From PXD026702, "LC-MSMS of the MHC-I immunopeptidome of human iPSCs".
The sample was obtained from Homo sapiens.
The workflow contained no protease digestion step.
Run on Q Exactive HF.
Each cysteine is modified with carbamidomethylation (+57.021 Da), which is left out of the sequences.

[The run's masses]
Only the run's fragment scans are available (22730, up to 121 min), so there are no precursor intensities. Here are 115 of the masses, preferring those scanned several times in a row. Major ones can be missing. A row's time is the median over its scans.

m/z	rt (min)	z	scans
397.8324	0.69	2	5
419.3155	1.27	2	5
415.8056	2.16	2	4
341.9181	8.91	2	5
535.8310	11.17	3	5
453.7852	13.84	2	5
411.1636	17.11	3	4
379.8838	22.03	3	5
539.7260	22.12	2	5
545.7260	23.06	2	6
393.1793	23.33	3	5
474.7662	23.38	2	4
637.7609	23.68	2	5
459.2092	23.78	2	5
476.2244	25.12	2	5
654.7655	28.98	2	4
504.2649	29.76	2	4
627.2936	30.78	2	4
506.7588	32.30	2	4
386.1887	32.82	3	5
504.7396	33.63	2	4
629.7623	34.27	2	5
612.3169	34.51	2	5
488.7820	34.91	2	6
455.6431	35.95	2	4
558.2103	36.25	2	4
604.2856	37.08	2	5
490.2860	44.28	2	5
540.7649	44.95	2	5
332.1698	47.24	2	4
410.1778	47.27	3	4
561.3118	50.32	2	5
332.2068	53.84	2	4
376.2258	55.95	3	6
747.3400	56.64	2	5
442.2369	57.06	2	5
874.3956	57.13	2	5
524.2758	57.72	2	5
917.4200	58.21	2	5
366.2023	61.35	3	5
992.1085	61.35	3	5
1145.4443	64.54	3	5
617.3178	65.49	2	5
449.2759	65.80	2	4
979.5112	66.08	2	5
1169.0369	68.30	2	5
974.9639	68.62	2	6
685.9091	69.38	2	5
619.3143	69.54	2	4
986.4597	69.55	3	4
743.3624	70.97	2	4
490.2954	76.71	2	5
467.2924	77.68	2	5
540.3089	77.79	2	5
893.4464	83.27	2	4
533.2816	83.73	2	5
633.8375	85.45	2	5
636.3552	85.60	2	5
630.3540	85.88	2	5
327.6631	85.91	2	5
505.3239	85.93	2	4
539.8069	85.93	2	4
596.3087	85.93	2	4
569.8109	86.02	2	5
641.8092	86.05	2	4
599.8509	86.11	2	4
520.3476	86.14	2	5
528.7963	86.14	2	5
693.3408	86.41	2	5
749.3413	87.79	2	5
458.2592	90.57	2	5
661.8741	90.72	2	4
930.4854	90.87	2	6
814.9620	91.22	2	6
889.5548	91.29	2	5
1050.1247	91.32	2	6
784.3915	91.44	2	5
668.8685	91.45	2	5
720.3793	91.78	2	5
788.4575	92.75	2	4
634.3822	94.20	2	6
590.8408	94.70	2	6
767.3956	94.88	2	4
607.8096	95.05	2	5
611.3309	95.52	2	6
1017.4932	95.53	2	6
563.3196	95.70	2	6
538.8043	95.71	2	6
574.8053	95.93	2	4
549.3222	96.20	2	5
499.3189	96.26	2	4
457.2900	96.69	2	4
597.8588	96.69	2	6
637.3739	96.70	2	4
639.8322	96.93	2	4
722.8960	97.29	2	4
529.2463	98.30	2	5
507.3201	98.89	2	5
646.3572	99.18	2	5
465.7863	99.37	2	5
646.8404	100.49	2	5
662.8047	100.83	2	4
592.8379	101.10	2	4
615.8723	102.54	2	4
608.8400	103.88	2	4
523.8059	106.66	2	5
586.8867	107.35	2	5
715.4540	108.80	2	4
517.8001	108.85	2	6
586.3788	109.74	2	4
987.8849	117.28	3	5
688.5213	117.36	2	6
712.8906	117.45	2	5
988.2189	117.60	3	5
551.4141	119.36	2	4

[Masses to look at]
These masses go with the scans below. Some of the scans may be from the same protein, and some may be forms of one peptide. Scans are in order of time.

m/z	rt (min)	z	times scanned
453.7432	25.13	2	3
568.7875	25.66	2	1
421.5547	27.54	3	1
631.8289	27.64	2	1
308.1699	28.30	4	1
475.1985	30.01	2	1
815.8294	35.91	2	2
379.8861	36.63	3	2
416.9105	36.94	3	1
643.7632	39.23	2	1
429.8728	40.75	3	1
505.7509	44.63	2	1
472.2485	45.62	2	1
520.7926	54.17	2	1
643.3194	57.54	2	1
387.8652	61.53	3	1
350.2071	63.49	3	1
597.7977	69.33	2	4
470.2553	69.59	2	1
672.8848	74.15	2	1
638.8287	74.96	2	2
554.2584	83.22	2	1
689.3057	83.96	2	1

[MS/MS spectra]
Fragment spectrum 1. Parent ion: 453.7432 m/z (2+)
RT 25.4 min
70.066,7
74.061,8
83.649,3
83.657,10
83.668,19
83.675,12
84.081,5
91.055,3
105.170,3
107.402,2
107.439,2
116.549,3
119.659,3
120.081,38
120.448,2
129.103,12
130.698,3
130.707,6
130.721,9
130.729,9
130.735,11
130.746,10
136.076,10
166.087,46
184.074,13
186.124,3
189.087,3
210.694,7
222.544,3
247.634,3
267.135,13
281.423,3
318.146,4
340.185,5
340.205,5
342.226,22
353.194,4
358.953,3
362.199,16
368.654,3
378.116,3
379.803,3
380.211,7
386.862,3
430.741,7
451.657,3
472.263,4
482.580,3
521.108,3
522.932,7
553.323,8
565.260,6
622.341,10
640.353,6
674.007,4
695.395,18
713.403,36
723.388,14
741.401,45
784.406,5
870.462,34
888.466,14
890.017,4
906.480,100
Best match: GKRPGGSTF (prob. 99%)
Protein: Glutamate receptor ionotropic, NMDA 2D (GRIN2D, O15399)
Peak labels: P immonium at 70.066 | T immonium at 74.061 | K-17 immonium at 84.081 | F immonium at 120.081 | y1 at 166.087 | b2 at 186.124 | y2 at 267.135 | b3 at 342.226 | b8-18(2+) at 362.199 | b6 at 553.323 | y6 at 565.260 | b7-18 at 622.341 | b7 at 640.353 | a8 at 713.403 | b8-18 at 723.388 | b8 at 741.401 | prec at 906.480

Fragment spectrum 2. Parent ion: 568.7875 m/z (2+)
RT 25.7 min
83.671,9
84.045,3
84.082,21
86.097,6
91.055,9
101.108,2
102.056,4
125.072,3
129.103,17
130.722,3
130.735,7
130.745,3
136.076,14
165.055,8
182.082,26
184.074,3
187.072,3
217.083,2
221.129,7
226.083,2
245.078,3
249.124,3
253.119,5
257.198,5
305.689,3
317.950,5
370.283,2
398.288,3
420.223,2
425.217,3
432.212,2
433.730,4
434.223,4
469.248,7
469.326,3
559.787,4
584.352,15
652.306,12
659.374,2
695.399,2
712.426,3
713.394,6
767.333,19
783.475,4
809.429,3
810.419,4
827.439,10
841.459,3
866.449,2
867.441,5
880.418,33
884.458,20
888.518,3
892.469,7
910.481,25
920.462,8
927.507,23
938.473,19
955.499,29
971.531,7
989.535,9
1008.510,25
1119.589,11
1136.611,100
Best match: RKIADENGAY (prob. 99%)
Protein: Serine hydroxymethyltransferase, cytosolic (SHMT1, P34896)
Peak labels: E-18 immonium at 84.045 | K-17 immonium at 84.082 | L/I immonium at 86.097 | K immonium at 101.108 | E immonium at 102.056 | Y immonium at 136.076 | y1 at 182.082 | y2 at 253.119 | b3 at 398.288 | b8-18(2+) at 433.730 | b8-17(2+) at 434.223 | b9-18(2+) at 469.248 | b4 at 469.326 | prec-18(2+) at 559.787 | b5 at 584.352 | b6 at 713.394 | b7-18 at 809.429 | b7-17 at 810.419 | b7 at 827.439 | b8-18 at 866.449 | b8-17 at 867.441 | b8 at 884.458 | a9 at 927.507 | b9-17 at 938.473 | b9 at 955.499

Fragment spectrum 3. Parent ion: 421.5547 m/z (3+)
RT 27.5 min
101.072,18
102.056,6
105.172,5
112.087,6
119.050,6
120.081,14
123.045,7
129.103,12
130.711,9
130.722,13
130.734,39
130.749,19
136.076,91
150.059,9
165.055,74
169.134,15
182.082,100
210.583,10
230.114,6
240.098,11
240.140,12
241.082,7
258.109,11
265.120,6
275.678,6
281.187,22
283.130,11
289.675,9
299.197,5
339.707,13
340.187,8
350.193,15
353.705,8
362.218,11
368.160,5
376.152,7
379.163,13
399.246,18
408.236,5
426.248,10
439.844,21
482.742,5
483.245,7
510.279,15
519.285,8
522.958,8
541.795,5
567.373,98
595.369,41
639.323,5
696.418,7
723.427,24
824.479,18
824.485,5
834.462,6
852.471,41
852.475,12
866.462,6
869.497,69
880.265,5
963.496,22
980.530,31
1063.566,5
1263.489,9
Best match: RKNPVQEQTY (prob. 99%)
Protein: Activating signal cointegrator 1 complex subunit 1 (ASCC1, Q8N9N2)
Peak labels: Q immonium at 101.072 | E immonium at 102.056 | R-17 immonium at 112.087 | Y immonium at 136.076 | y1 at 182.082 | b4-17(2+) at 240.140 | y2-18 at 265.120 | y2 at 283.130 | b5-17(2+) at 289.675 | b6-17(2+) at 353.705 | b6(2+) at 362.218 | b3 at 399.246 | a5 at 567.373 | b5 at 595.369 | b6 at 723.427 | a7 at 824.479 | b7-18 at 834.462 | b7 at 852.471 | b8-17 at 963.496 | b8 at 980.530 | b9-18 at 1063.566

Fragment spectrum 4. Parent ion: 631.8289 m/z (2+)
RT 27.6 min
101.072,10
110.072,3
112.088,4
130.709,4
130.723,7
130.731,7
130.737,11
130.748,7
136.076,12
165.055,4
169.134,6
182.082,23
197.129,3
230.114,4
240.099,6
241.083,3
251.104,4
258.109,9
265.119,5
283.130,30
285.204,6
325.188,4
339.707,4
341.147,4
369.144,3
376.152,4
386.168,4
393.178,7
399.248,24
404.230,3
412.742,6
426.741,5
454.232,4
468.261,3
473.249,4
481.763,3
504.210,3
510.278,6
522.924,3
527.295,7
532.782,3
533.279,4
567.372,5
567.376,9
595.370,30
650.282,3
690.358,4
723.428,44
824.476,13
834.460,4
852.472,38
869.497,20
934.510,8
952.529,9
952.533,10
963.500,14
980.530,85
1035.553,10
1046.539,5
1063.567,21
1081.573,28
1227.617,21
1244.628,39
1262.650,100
The same neutral mass as scan 3, at another charge and at about the same time. Shared peaks include that scan's b3, b5, b6, b7, b8, y1 and y2.
Best match: RKNPVQEQTY (prob. 99%)
Protein: Activating signal cointegrator 1 complex subunit 1 (ASCC1, Q8N9N2)
Peak labels: Q immonium at 101.072 | R-17 immonium at 112.088 | Y immonium at 136.076 | int(PV-28) at 169.134 | y1 at 182.082 | int(PV) at 197.129 | int(QT) at 230.114 | int(QE-18) at 240.099 | int(QE) at 258.109 | y2-18 at 265.119 | y2 at 283.130 | b2 at 285.204 | int(PVQ) at 325.188 | int(QEQ) at 386.168 | y3-18 at 393.178 | b3 at 399.248 | b7(2+) at 426.741 | int(PVQE) at 454.232 | b8-18(2+) at 481.763 | b9-17(2+) at 532.782 | b9-17(2+) iso1 at 533.279 | a5 at 567.372 | b5 at 595.370 | y5-18 at 650.282 | b6 at 723.428 | a7 at 824.476 | b7-18 at 834.460 | b7 at 852.472 | a8 at 952.533 | b8-17 at 963.500 | b8 at 980.530 | b9-18 at 1063.567 | b9 at 1081.573 | prec at 1262.650

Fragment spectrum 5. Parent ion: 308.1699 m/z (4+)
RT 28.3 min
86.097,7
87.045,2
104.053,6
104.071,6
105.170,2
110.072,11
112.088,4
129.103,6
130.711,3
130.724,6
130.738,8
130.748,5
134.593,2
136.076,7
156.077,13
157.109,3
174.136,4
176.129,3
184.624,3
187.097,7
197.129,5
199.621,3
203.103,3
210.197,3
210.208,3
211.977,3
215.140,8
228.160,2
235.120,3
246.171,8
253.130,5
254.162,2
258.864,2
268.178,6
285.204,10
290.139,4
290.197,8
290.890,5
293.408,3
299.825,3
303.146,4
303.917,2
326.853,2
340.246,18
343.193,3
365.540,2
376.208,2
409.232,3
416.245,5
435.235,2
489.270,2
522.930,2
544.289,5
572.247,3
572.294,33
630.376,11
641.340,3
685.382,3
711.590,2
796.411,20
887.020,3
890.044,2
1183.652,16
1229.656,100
Best match: RKMEIYRPH (prob. 99%)
Protein: Histone deacetylase 2 (HDAC2, Q92769) (or a close relative)
Peak labels: L/I immonium at 86.097 | M immonium at 104.053 | H immonium at 110.072 | R-17 immonium at 112.088 | b2-17(2+) at 134.593 | Y immonium at 136.076 | y1 at 156.077 | b3-18(2+) at 199.621 | y2-18 at 235.120 | y2 at 253.130 | b2-17 at 268.178 | b2 at 285.204 | prec-17(4+) at 303.917 | y5(2+) at 343.193 | y3 at 409.232 | b3 at 416.245 | b7(2+) at 489.270 | y4 at 572.294 | b5-17 at 641.340 | y5 at 685.382 | y6-18 at 796.411 | prec at 1229.656

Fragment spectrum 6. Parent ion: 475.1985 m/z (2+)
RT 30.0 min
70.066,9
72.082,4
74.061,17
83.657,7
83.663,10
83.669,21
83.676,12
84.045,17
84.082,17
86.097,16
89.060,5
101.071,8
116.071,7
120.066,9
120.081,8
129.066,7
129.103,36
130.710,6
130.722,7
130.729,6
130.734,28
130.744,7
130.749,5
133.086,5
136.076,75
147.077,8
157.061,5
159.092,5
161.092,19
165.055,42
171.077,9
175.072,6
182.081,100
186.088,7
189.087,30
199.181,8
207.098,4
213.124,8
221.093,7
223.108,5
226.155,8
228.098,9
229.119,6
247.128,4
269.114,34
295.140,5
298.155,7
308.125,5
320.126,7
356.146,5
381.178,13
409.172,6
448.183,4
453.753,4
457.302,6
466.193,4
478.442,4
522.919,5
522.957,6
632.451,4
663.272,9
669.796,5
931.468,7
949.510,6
Best match: TSGYGQSSY (prob. 99%)
Protein: RNA-binding protein FUS (FUS, P35637)
Peak labels: a1 at 74.061 | Q-17 immonium at 84.045 | Q immonium at 101.071 | Y immonium at 136.076 | int(SS-28) at 147.077 | int(SS-18) at 157.061 | a2 at 161.092 | b2-18 at 171.077 | int(SS) at 175.072 | y1 at 182.081 | int(GQ) at 186.088 | b2 at 189.087 | int(GY) at 221.093 | b3-18 at 228.098 | y2 at 269.114 | int(SGY) at 308.125 | y3 at 356.146 | a4 at 381.178 | b4 at 409.172 | b5-18 at 448.183 | b5 at 466.193 | b7-18 at 663.272

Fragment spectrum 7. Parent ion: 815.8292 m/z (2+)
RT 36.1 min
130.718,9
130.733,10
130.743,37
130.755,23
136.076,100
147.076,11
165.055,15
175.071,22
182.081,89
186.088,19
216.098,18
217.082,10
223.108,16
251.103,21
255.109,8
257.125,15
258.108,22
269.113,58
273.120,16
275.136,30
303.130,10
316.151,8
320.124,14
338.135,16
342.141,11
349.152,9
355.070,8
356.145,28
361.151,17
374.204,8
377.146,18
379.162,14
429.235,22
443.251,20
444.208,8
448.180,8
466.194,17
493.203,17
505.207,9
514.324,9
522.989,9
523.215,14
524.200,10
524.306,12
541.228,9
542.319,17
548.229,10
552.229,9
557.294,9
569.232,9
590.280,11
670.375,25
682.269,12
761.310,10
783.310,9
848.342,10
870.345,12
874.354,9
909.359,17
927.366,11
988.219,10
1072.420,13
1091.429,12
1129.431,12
Against scan 6, this peptide measures about 681.26 Da heavier. The peaks in common include scan 6's y1, y2 and y3. Moved by the same mass: that scan's b2 to 870.345 (b8 here).
Best match: YSQSTDTSGYGQSSY (prob. 99%)
Protein: RNA-binding protein FUS (FUS, P35637)
Peak labels: Y immonium at 136.076 | int(SS-28) at 147.076 | int(SS) at 175.071 | y1 at 182.081 | int(GQ) at 186.088 | int(SQ) at 216.098 | int(TD) at 217.082 | a2 at 223.108 | b2 at 251.103 | int(GQS-18) at 255.109 | y2 at 269.113 | int(GQS) at 273.120 | int(SQS) at 303.130 | y3-18 at 338.135 | int(YGQ) at 349.152 | y3 at 356.145 | b3-18 at 361.151 | b3 at 379.162 | b4-18 at 448.180 | b4 at 466.194 | y5-18 at 523.215 | y5-17 at 524.200 | y5 at 541.228 | b6 at 682.269 | y7 at 761.310 | b7 at 783.310 | y8 at 848.342 | b8 at 870.345 | b9-18 at 909.359 | b9 at 927.366 | b10-18 at 1072.420

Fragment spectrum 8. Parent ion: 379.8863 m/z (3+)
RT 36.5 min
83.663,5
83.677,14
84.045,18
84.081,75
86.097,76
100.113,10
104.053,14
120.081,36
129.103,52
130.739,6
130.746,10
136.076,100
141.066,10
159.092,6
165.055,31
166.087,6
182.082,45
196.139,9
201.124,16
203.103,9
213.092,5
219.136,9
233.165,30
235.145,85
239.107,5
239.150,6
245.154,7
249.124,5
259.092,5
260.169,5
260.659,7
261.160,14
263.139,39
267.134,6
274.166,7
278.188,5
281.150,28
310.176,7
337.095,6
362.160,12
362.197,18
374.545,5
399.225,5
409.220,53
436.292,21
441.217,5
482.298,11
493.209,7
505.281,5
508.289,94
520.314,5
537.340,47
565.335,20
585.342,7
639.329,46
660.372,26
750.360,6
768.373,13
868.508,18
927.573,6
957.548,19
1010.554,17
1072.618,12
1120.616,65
Best match: KKIEMVRAY (prob. 99%)
Protein: 14-3-3 protein gamma (YWHAG, P61981)
Peak labels: E-18 immonium at 84.045 | K-17 immonium at 84.081 | L/I immonium at 86.097 | M immonium at 104.053 | b2(2+) at 129.103 | Y immonium at 136.076 | y1 at 182.082 | y3 at 409.220 | b4-17 at 482.298 | y8(2+) at 505.281 | y4 at 508.289 | y5 at 639.329 | y6-18 at 750.360 | y6 at 768.373 | b7-17 at 868.508

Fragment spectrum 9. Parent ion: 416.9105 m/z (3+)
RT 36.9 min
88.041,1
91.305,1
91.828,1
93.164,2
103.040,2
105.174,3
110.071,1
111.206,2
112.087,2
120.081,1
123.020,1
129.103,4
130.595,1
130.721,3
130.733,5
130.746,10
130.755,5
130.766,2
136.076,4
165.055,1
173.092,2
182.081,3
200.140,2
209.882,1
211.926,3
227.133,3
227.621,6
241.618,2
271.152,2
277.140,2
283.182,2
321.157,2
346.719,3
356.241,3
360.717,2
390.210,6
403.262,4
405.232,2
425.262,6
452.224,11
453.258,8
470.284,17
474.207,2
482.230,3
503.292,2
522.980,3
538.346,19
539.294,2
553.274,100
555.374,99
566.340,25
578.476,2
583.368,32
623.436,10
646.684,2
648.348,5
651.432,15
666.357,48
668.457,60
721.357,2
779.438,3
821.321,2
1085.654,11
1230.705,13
Best match: RKANILTNRY (prob. 99%)
Protein: Mid1-interacting protein 1 (MID1IP1, Q9NPA3)
Peak labels: R-17 immonium at 112.087 | Y immonium at 136.076 | y1 at 182.081 | int(KA) at 200.140 | b4-17(2+) at 227.133 | int(NR) at 271.152 | y4(2+) at 277.140 | b5-18(2+) at 283.182 | y2-17 at 321.157 | b3 at 356.241 | y3 at 452.224 | b4-17 at 453.258 | b4 at 470.284 | y4 at 553.274 | a5 at 555.374 | b5-17 at 566.340 | b5 at 583.368 | y5-18 at 648.348 | y5 at 666.357 | y6 at 779.438

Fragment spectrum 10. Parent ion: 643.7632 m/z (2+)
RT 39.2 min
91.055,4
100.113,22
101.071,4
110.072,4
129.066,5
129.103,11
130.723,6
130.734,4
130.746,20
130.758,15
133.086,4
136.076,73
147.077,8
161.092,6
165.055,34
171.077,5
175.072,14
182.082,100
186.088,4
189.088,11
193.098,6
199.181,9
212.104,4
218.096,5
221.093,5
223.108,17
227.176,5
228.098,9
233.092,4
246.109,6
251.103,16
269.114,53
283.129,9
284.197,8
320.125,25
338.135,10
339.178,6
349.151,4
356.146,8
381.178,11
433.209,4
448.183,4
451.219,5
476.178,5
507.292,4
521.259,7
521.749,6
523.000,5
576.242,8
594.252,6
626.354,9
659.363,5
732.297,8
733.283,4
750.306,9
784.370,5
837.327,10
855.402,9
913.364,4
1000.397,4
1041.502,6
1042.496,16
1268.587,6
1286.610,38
Relative to scan 6, the neutral mass is about 337.13 Da heavier. The peaks in common include scan 6's b2, y1, y2 and y3.
Best match: TSGYGQSSYSSY (prob. 99%)
Protein: RNA-binding protein FUS (FUS, P35637)
Peak labels: Q immonium at 101.071 | Y immonium at 136.076 | int(SS-28) at 147.077 | a2 at 161.092 | b2-18 at 171.077 | int(SS) at 175.072 | y1 at 182.082 | int(GQ) at 186.088 | b2 at 189.088 | int(GY-28) at 193.098 | int(GY) at 221.093 | b3-18 at 228.098 | b3 at 246.109 | y2-18 at 251.103 | y2 at 269.114 | y3-18 at 338.135 | int(YGQ) at 349.151 | y3 at 356.146 | b5-18 at 448.183 | b6-18 at 576.242 | b6 at 594.252 | b8-18 at 750.306 | b9-18 at 913.364 | b10-18 at 1000.397

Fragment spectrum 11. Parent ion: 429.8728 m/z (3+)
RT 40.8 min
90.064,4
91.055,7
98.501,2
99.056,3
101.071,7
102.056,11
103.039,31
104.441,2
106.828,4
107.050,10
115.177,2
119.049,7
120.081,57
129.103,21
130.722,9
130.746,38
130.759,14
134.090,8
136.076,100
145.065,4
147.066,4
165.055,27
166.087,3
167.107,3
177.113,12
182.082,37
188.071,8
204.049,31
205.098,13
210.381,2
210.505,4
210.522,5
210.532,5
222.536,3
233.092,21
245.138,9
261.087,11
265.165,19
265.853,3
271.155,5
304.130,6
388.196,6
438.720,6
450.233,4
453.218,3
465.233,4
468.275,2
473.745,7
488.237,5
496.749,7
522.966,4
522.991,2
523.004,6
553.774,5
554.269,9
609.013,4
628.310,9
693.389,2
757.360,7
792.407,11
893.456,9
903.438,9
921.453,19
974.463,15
Best match: KMKEFQEANY (prob. 90%)
Protein: Polyhomeotic-like protein 1 (PHC1, P78364)
Peak labels: Q immonium at 101.071 | E immonium at 102.056 | F immonium at 120.081 | Y immonium at 136.076 | y1 at 182.082 | b6-17(2+) at 388.196 | b8-17(2+) at 488.237 | b8(2+) at 496.749 | b9(2+) at 553.774 | b6 at 792.407 | a7 at 893.456 | b7-18 at 903.438 | b7 at 921.453

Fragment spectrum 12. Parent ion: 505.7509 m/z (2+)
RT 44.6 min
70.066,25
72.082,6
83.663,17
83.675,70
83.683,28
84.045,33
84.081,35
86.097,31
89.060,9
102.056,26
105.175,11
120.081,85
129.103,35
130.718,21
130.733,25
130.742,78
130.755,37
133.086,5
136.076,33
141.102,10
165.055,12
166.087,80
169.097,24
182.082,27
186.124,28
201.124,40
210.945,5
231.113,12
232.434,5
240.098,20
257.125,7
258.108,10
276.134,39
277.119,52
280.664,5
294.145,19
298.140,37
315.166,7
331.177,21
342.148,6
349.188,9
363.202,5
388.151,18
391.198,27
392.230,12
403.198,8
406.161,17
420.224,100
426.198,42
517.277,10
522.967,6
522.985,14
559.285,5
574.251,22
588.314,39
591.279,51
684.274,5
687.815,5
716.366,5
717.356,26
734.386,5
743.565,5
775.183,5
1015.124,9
Best match: GKYAPAEQF (prob. 99%)
Protein: Polyhomeotic-like protein 1 (PHC1, P78364)
Peak labels: P immonium at 70.066 | E-18 immonium at 84.045 | K-17 immonium at 84.081 | E immonium at 102.056 | F immonium at 120.081 | Y immonium at 136.076 | y1 at 166.087 | b2-17 at 169.097 | b2 at 186.124 | int(EQ-18) at 240.098 | int(EQ) at 258.108 | y2-18 at 276.134 | y2-17 at 277.119 | y2 at 294.145 | int(PAE) at 298.140 | b3-18 at 331.177 | b3 at 349.188 | int(KYA) at 363.202 | a4 at 392.230 | b4-17 at 403.198 | y3-17 at 406.161 | b4 at 420.224 | int(PAEQ) at 426.198 | b5 at 517.277 | y5-17 at 574.251 | b6 at 588.314 | y5 at 591.279 | b7 at 717.356

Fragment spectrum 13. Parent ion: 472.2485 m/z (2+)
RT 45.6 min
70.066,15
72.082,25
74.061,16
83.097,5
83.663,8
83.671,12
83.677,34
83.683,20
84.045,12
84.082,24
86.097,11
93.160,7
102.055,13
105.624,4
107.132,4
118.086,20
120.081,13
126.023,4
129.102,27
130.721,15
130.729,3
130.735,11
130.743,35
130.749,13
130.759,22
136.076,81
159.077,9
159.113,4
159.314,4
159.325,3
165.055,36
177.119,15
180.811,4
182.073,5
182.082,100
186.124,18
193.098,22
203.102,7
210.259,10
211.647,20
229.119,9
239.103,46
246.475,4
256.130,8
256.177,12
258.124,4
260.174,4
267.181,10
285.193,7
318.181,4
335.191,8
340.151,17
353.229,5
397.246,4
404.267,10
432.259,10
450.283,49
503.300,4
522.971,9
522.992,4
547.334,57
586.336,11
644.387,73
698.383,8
Best match: GKVFATTGY (prob. 99%)
Protein: Glutamate receptor ionotropic, NMDA 2D (GRIN2D, O15399) (or a close relative)
Peak labels: V immonium at 72.082 | T immonium at 74.061 | K-17 immonium at 84.082 | F immonium at 120.081 | Y immonium at 136.076 | y1 at 182.082 | b2 at 186.124 | y2 at 239.103 | b3-18 at 267.181 | b3 at 285.193 | int(VFA) at 318.181 | y3 at 340.151 | a4 at 404.267 | b4 at 432.259 | b5 at 503.300 | b6-18 at 586.336

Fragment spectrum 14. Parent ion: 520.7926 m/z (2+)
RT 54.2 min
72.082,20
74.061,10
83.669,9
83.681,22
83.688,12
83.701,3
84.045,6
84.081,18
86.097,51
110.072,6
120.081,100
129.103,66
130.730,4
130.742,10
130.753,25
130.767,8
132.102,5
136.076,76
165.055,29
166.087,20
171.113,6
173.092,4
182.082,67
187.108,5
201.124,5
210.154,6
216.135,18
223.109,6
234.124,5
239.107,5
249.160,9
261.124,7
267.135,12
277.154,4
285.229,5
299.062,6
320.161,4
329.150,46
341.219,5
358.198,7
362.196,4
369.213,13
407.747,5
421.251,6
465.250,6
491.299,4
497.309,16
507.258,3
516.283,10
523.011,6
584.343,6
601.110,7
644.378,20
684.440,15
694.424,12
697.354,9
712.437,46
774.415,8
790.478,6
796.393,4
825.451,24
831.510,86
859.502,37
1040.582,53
Best match: SKKPTGLFY (prob. 99%)
Protein: Unconventional myosin-IXb (MYO9B, Q13459)
Peak labels: T immonium at 74.061 | K-17 immonium at 84.081 | L/I immonium at 86.097 | F immonium at 120.081 | Y immonium at 136.076 | int(GL) at 171.113 | y1 at 182.082 | b2 at 216.135 | y2 at 329.150 | int(PTGL) at 369.213 | b8-18(2+) at 421.251 | int(PTGLF) at 516.283 | a7 at 684.440 | b7-18 at 694.424 | y6 at 697.354 | b7 at 712.437 | y7 at 825.451 | a8 at 831.510 | b8 at 859.502 | prec at 1040.582

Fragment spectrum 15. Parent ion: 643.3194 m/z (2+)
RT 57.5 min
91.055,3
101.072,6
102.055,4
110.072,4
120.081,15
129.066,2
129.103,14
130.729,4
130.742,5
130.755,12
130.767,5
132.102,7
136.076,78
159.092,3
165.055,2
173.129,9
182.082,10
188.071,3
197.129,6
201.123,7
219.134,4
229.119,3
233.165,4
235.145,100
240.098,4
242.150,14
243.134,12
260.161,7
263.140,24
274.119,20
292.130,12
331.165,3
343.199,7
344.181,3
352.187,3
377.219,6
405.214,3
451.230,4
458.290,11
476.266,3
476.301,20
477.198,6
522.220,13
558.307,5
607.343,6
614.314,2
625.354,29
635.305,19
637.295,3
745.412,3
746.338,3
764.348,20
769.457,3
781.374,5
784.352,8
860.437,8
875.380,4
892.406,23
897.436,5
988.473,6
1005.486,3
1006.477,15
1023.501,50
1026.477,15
Best match: YVYDKDIEQI (prob. 99%)
Protein: Ubiquitin carboxyl-terminal hydrolase 51 (USP51, Q70EK9) (or a close relative)
Peak labels: Q immonium at 101.072 | E immonium at 102.055 | y1 at 132.102 | Y immonium at 136.076 | int(DI-28) at 201.123 | int(DI) at 229.119 | a2 at 235.145 | y2-18 at 242.150 | y2-17 at 243.134 | y2 at 260.161 | b2 at 263.140 | int(YDKD) at 522.220 | y6 at 745.412 | b6 at 784.352 | y7 at 860.437 | b7 at 897.436 | y8-18 at 1005.486 | y8-17 at 1006.477 | y8 at 1023.501 | b8 at 1026.477

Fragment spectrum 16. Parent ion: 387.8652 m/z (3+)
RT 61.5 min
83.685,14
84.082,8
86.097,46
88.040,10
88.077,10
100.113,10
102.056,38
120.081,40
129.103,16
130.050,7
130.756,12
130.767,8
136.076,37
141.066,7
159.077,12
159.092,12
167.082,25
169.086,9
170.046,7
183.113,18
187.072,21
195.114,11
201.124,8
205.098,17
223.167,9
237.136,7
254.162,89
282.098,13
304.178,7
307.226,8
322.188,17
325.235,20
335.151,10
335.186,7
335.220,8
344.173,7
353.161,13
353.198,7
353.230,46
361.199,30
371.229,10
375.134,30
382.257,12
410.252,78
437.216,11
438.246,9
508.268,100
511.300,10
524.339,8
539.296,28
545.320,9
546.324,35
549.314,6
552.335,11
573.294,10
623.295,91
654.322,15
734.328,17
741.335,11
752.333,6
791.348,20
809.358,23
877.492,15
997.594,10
Best match: RPVGEDFRW (prob. 99%)
Protein: CXXC motif containing zinc binding protein (CZIB, Q9NWV4)
Peak labels: D immonium at 88.040 | E immonium at 102.056 | F immonium at 120.081 | int(GE-28) at 159.077 | W immonium at 159.092 | int(GE) at 187.072 | y1 at 205.098 | b2-17 at 237.136 | b2 at 254.162 | int(FR) at 304.178 | a3 at 325.235 | b3-18 at 335.220 | y2-17 at 344.173 | b3 at 353.230 | y2 at 361.199 | a4 at 382.257 | b4 at 410.252 | y3 at 508.268 | a5 at 511.300 | b5 at 539.296 | y4 at 623.295 | b6 at 654.322 | y5-18 at 734.328 | y5 at 752.333 | y6-18 at 791.348 | y6 at 809.358

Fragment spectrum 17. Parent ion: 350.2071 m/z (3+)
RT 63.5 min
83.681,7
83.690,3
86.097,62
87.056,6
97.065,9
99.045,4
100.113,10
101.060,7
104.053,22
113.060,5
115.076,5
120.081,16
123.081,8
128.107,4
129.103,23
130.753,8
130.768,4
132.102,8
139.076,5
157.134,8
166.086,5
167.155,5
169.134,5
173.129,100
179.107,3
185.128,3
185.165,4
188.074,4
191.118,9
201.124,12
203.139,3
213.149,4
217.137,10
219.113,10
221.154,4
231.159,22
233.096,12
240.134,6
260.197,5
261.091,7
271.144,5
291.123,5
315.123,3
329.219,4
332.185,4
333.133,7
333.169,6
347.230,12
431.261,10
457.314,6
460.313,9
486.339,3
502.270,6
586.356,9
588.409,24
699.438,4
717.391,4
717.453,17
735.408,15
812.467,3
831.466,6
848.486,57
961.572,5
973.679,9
Best match: SLMEKISKL (prob. 99%)
Protein: Dynamin-binding protein (DNMBP, Q6XZF7)
Peak labels: L/I immonium at 86.097 | M immonium at 104.053 | y1 at 132.102 | a2 at 173.129 | b2 at 201.124 | int(ME-28) at 233.096 | y2 at 260.197 | int(ME) at 261.091 | y3-18 at 329.219 | y3 at 347.230 | int(KISK) at 457.314 | y4 at 460.313 | int(LMEK) at 502.270 | y5 at 588.409 | y6-18 at 699.438 | y6 at 717.453 | y7-17 at 831.466 | y7 at 848.486 | y8 at 961.572

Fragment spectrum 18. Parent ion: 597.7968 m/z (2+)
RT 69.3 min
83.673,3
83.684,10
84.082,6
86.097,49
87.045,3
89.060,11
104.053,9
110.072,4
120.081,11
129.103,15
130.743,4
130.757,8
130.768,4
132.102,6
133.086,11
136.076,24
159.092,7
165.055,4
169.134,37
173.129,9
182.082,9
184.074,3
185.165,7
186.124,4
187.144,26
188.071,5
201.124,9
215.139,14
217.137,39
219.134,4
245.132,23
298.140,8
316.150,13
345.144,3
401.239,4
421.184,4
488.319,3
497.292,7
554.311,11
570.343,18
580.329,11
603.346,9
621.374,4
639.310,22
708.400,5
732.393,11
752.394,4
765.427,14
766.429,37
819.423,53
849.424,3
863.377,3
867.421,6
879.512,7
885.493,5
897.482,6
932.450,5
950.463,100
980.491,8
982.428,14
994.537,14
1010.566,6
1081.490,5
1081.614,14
Best match: LMMSEDRISL (prob. 99%)
Protein: Glutamine--fructose-6-phosphate aminotransferase [isomerizing] 2 (GFPT2, O94808)
Peak labels: L/I immonium at 86.097 | M immonium at 104.053 | y1 at 132.102 | y2-18 at 201.124 | a2 at 217.137 | y2 at 219.134 | b2 at 245.132 | y4 at 488.319 | y5 at 603.346 | y6 at 732.393 | y7 at 819.423 | b7 at 863.377 | y8-18 at 932.450 | y8 at 950.463
Another precursor seems to contribute: LSDIGSGIRYL, charge 2, m/z 597.33; its peaks: b3 at 316.150 | y5 at 621.374 | y6 at 708.400 | y7 at 765.427

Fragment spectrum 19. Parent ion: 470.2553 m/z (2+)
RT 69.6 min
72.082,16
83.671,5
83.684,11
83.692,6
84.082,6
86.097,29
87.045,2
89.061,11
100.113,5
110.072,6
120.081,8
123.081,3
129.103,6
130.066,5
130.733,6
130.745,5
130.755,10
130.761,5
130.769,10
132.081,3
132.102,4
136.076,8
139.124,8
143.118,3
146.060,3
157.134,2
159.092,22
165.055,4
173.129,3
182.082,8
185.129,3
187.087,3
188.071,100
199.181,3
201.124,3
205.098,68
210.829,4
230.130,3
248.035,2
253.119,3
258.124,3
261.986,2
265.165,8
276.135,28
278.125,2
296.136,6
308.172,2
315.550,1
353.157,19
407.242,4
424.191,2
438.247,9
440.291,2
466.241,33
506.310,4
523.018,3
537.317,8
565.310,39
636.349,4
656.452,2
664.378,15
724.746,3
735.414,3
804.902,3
Best match: SAHGIVVAW (prob. 99%)
Protein: Ribosomal biogenesis protein LAS1L (LAS1L, Q9Y4W2)
Peak labels: V immonium at 72.082 | L/I immonium at 86.097 | H immonium at 110.072 | W immonium at 159.092 | y1-18 at 187.087 | y1 at 205.098 | y2-18 at 258.124 | y2 at 276.135 | b3-18 at 278.125 | b3 at 296.136 | int(HGI) at 308.172 | b4 at 353.157 | int(HGIV) at 407.242 | a5 at 438.247 | b5 at 466.241 | a6 at 537.317 | b6 at 565.310 | b7 at 664.378 | b8 at 735.414

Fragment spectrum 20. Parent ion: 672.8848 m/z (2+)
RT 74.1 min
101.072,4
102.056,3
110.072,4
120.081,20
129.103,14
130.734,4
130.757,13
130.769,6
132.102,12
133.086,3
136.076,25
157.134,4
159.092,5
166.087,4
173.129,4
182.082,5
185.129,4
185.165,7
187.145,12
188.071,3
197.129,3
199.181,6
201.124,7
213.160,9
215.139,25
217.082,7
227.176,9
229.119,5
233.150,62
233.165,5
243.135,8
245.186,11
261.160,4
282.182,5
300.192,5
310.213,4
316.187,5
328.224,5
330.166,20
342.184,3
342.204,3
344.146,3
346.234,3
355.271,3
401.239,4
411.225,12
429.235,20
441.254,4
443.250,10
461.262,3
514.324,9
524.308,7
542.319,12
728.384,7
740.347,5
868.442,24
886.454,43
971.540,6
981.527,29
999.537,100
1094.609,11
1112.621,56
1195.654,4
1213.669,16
Best match: KLLEEDGTIITL (prob. 99%)
Protein: Partitioning defective 6 homolog beta (PARD6B, Q9BYG5)
Peak labels: E immonium at 102.056 | y1 at 132.102 | int(LL-28) at 199.181 | y2-18 at 215.139 | int(LL) at 227.176 | y2 at 233.150 | int(LE) at 243.135 | y3-18 at 328.224 | y3 at 346.234 | b3 at 355.271 | b6 at 728.384 | b8-18 at 868.442 | b8 at 886.454 | a9 at 971.540 | b9-18 at 981.527 | b9 at 999.537 | b10-18 at 1094.609 | b10 at 1112.621 | b11-18 at 1195.654 | b11 at 1213.669

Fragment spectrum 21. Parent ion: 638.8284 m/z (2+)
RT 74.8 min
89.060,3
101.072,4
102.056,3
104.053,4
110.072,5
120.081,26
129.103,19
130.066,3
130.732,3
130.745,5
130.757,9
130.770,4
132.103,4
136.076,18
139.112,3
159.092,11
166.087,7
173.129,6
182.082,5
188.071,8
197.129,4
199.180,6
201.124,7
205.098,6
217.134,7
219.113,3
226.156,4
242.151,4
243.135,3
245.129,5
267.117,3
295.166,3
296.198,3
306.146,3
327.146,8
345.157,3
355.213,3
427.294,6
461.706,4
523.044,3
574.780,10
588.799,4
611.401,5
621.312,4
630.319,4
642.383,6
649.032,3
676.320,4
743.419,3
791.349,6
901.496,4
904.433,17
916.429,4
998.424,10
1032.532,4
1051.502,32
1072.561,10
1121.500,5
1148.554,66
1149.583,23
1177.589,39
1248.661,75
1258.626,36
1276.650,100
Best match: KPFIDREWW (prob. 99%)
Protein: Helicase-like transcription factor (HLTF, Q14527)
Peak labels: E immonium at 102.056 | F immonium at 120.081 | W immonium at 159.092 | y1 at 205.098 | b2 at 226.156 | b3-18 at 355.213 | y8(2+) at 574.780 | prec-17(2+) at 630.319 | y4 at 676.320 | y5 at 791.349 | y6 at 904.433 | y7 at 1051.502 | b8 at 1072.561 | y8 at 1148.554 | prec at 1276.650

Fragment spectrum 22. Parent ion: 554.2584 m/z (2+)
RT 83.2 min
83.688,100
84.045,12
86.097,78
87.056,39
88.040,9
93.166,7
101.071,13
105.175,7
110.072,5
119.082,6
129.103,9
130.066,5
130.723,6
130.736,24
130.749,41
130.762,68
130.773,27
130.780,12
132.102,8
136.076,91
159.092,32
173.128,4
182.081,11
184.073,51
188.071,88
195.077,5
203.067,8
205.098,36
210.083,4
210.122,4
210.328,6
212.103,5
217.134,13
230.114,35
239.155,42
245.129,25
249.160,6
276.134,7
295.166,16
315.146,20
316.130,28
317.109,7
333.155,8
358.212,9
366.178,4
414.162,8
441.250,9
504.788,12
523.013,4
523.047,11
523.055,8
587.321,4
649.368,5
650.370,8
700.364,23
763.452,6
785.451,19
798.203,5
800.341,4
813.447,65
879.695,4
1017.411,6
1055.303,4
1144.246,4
Best match: DSNPFLTQW (prob. 99%)
Protein: Ataxin-10 (ATXN10, Q9UBB4)
Peak labels: Q-17 immonium at 84.045 | L/I immonium at 86.097 | N immonium at 87.056 | a1 at 88.040 | Q immonium at 101.071 | W immonium at 159.092 | b2 at 203.067 | y1 at 205.098 | y2-18 at 315.146 | y2-17 at 316.130 | b3 at 317.109 | y2 at 333.155 | b4 at 414.162

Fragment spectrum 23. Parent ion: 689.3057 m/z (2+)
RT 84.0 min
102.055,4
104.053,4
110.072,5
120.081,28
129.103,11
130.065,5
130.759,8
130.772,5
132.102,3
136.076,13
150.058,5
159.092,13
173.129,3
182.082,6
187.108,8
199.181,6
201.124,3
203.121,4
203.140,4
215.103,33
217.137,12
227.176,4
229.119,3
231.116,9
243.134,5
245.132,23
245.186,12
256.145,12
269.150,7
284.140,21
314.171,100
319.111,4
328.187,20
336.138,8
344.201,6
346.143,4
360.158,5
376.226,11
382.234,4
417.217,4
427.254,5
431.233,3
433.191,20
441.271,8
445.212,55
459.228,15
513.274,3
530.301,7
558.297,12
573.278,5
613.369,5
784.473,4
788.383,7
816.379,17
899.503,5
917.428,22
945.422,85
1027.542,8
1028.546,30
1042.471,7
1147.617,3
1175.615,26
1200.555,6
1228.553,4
Best match: RTWEGWEPWM (prob. 99%)
Protein: DNA-dependent protein kinase catalytic subunit (PRKDC, P78527)
Peak labels: E immonium at 102.055 | M immonium at 104.053 | y1 at 150.058 | W immonium at 159.092 | y2 at 336.138 | y3 at 433.191 | b4 at 573.278 | a6 at 788.383 | b6 at 816.379 | a7 at 917.428 | b7 at 945.422 | b8 at 1042.471 | a9 at 1200.555 | b9 at 1228.553

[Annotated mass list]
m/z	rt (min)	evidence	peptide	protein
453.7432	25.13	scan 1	GKRPGGSTF	GRIN2D
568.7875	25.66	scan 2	RKIADENGAY	SHMT1
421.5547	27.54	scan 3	RKNPVQEQTY	ASCC1
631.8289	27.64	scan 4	RKNPVQEQTY	ASCC1
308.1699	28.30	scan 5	RKMEIYRPH	HDAC2 (or a close relative)
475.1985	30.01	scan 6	TSGYGQSSY	FUS
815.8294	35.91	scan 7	YSQSTDTSGYGQSSY	FUS
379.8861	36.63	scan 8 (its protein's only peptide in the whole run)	KKIEMVRAY	YWHAG (rests on one peptide)
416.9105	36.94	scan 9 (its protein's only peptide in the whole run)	RKANILTNRY	MID1IP1 (rests on one peptide)
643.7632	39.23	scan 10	TSGYGQSSYSSY	FUS
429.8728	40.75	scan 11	KMKEFQEANY	PHC1
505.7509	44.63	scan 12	GKYAPAEQF	PHC1
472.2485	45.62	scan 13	GKVFATTGY	GRIN2D (or a close relative)
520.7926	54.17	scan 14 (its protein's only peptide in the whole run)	SKKPTGLFY	MYO9B (rests on one peptide)
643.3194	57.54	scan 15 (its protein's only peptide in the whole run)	YVYDKDIEQI	USP51 (or a close relative) (rests on one peptide)
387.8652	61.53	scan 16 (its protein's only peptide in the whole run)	RPVGEDFRW	CZIB (rests on one peptide)
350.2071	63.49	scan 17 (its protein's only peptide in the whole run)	SLMEKISKL	DNMBP (rests on one peptide)
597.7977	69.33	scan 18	LMMSEDRISL	GFPT2
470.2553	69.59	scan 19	SAHGIVVAW	LAS1L
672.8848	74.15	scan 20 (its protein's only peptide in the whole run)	KLLEEDGTIITL	PARD6B (rests on one peptide)
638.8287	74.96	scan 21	KPFIDREWW	HLTF
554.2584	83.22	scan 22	DSNPFLTQW	ATXN10
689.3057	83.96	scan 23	RTWEGWEPWM	PRKDC

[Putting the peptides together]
- Scans 1 and 13: 2 peptides of Glutamate receptor ionotropic, NMDA 2D (GRIN2D, O15399). These scans cover residues 619-627 and 781-789 of its 1336 residues. 1 of the peptides could also come from a close relative.
- Scans 6, 7 and 10: 3 peptides of RNA-binding protein FUS (FUS, P35637). These scans cover residues 41-58 of its 526 residues.
- Scans 11 and 12: 2 peptides of Polyhomeotic-like protein 1 (PHC1, P78364). These scans cover residues 804-812 and 841-850 of its 1004 residues.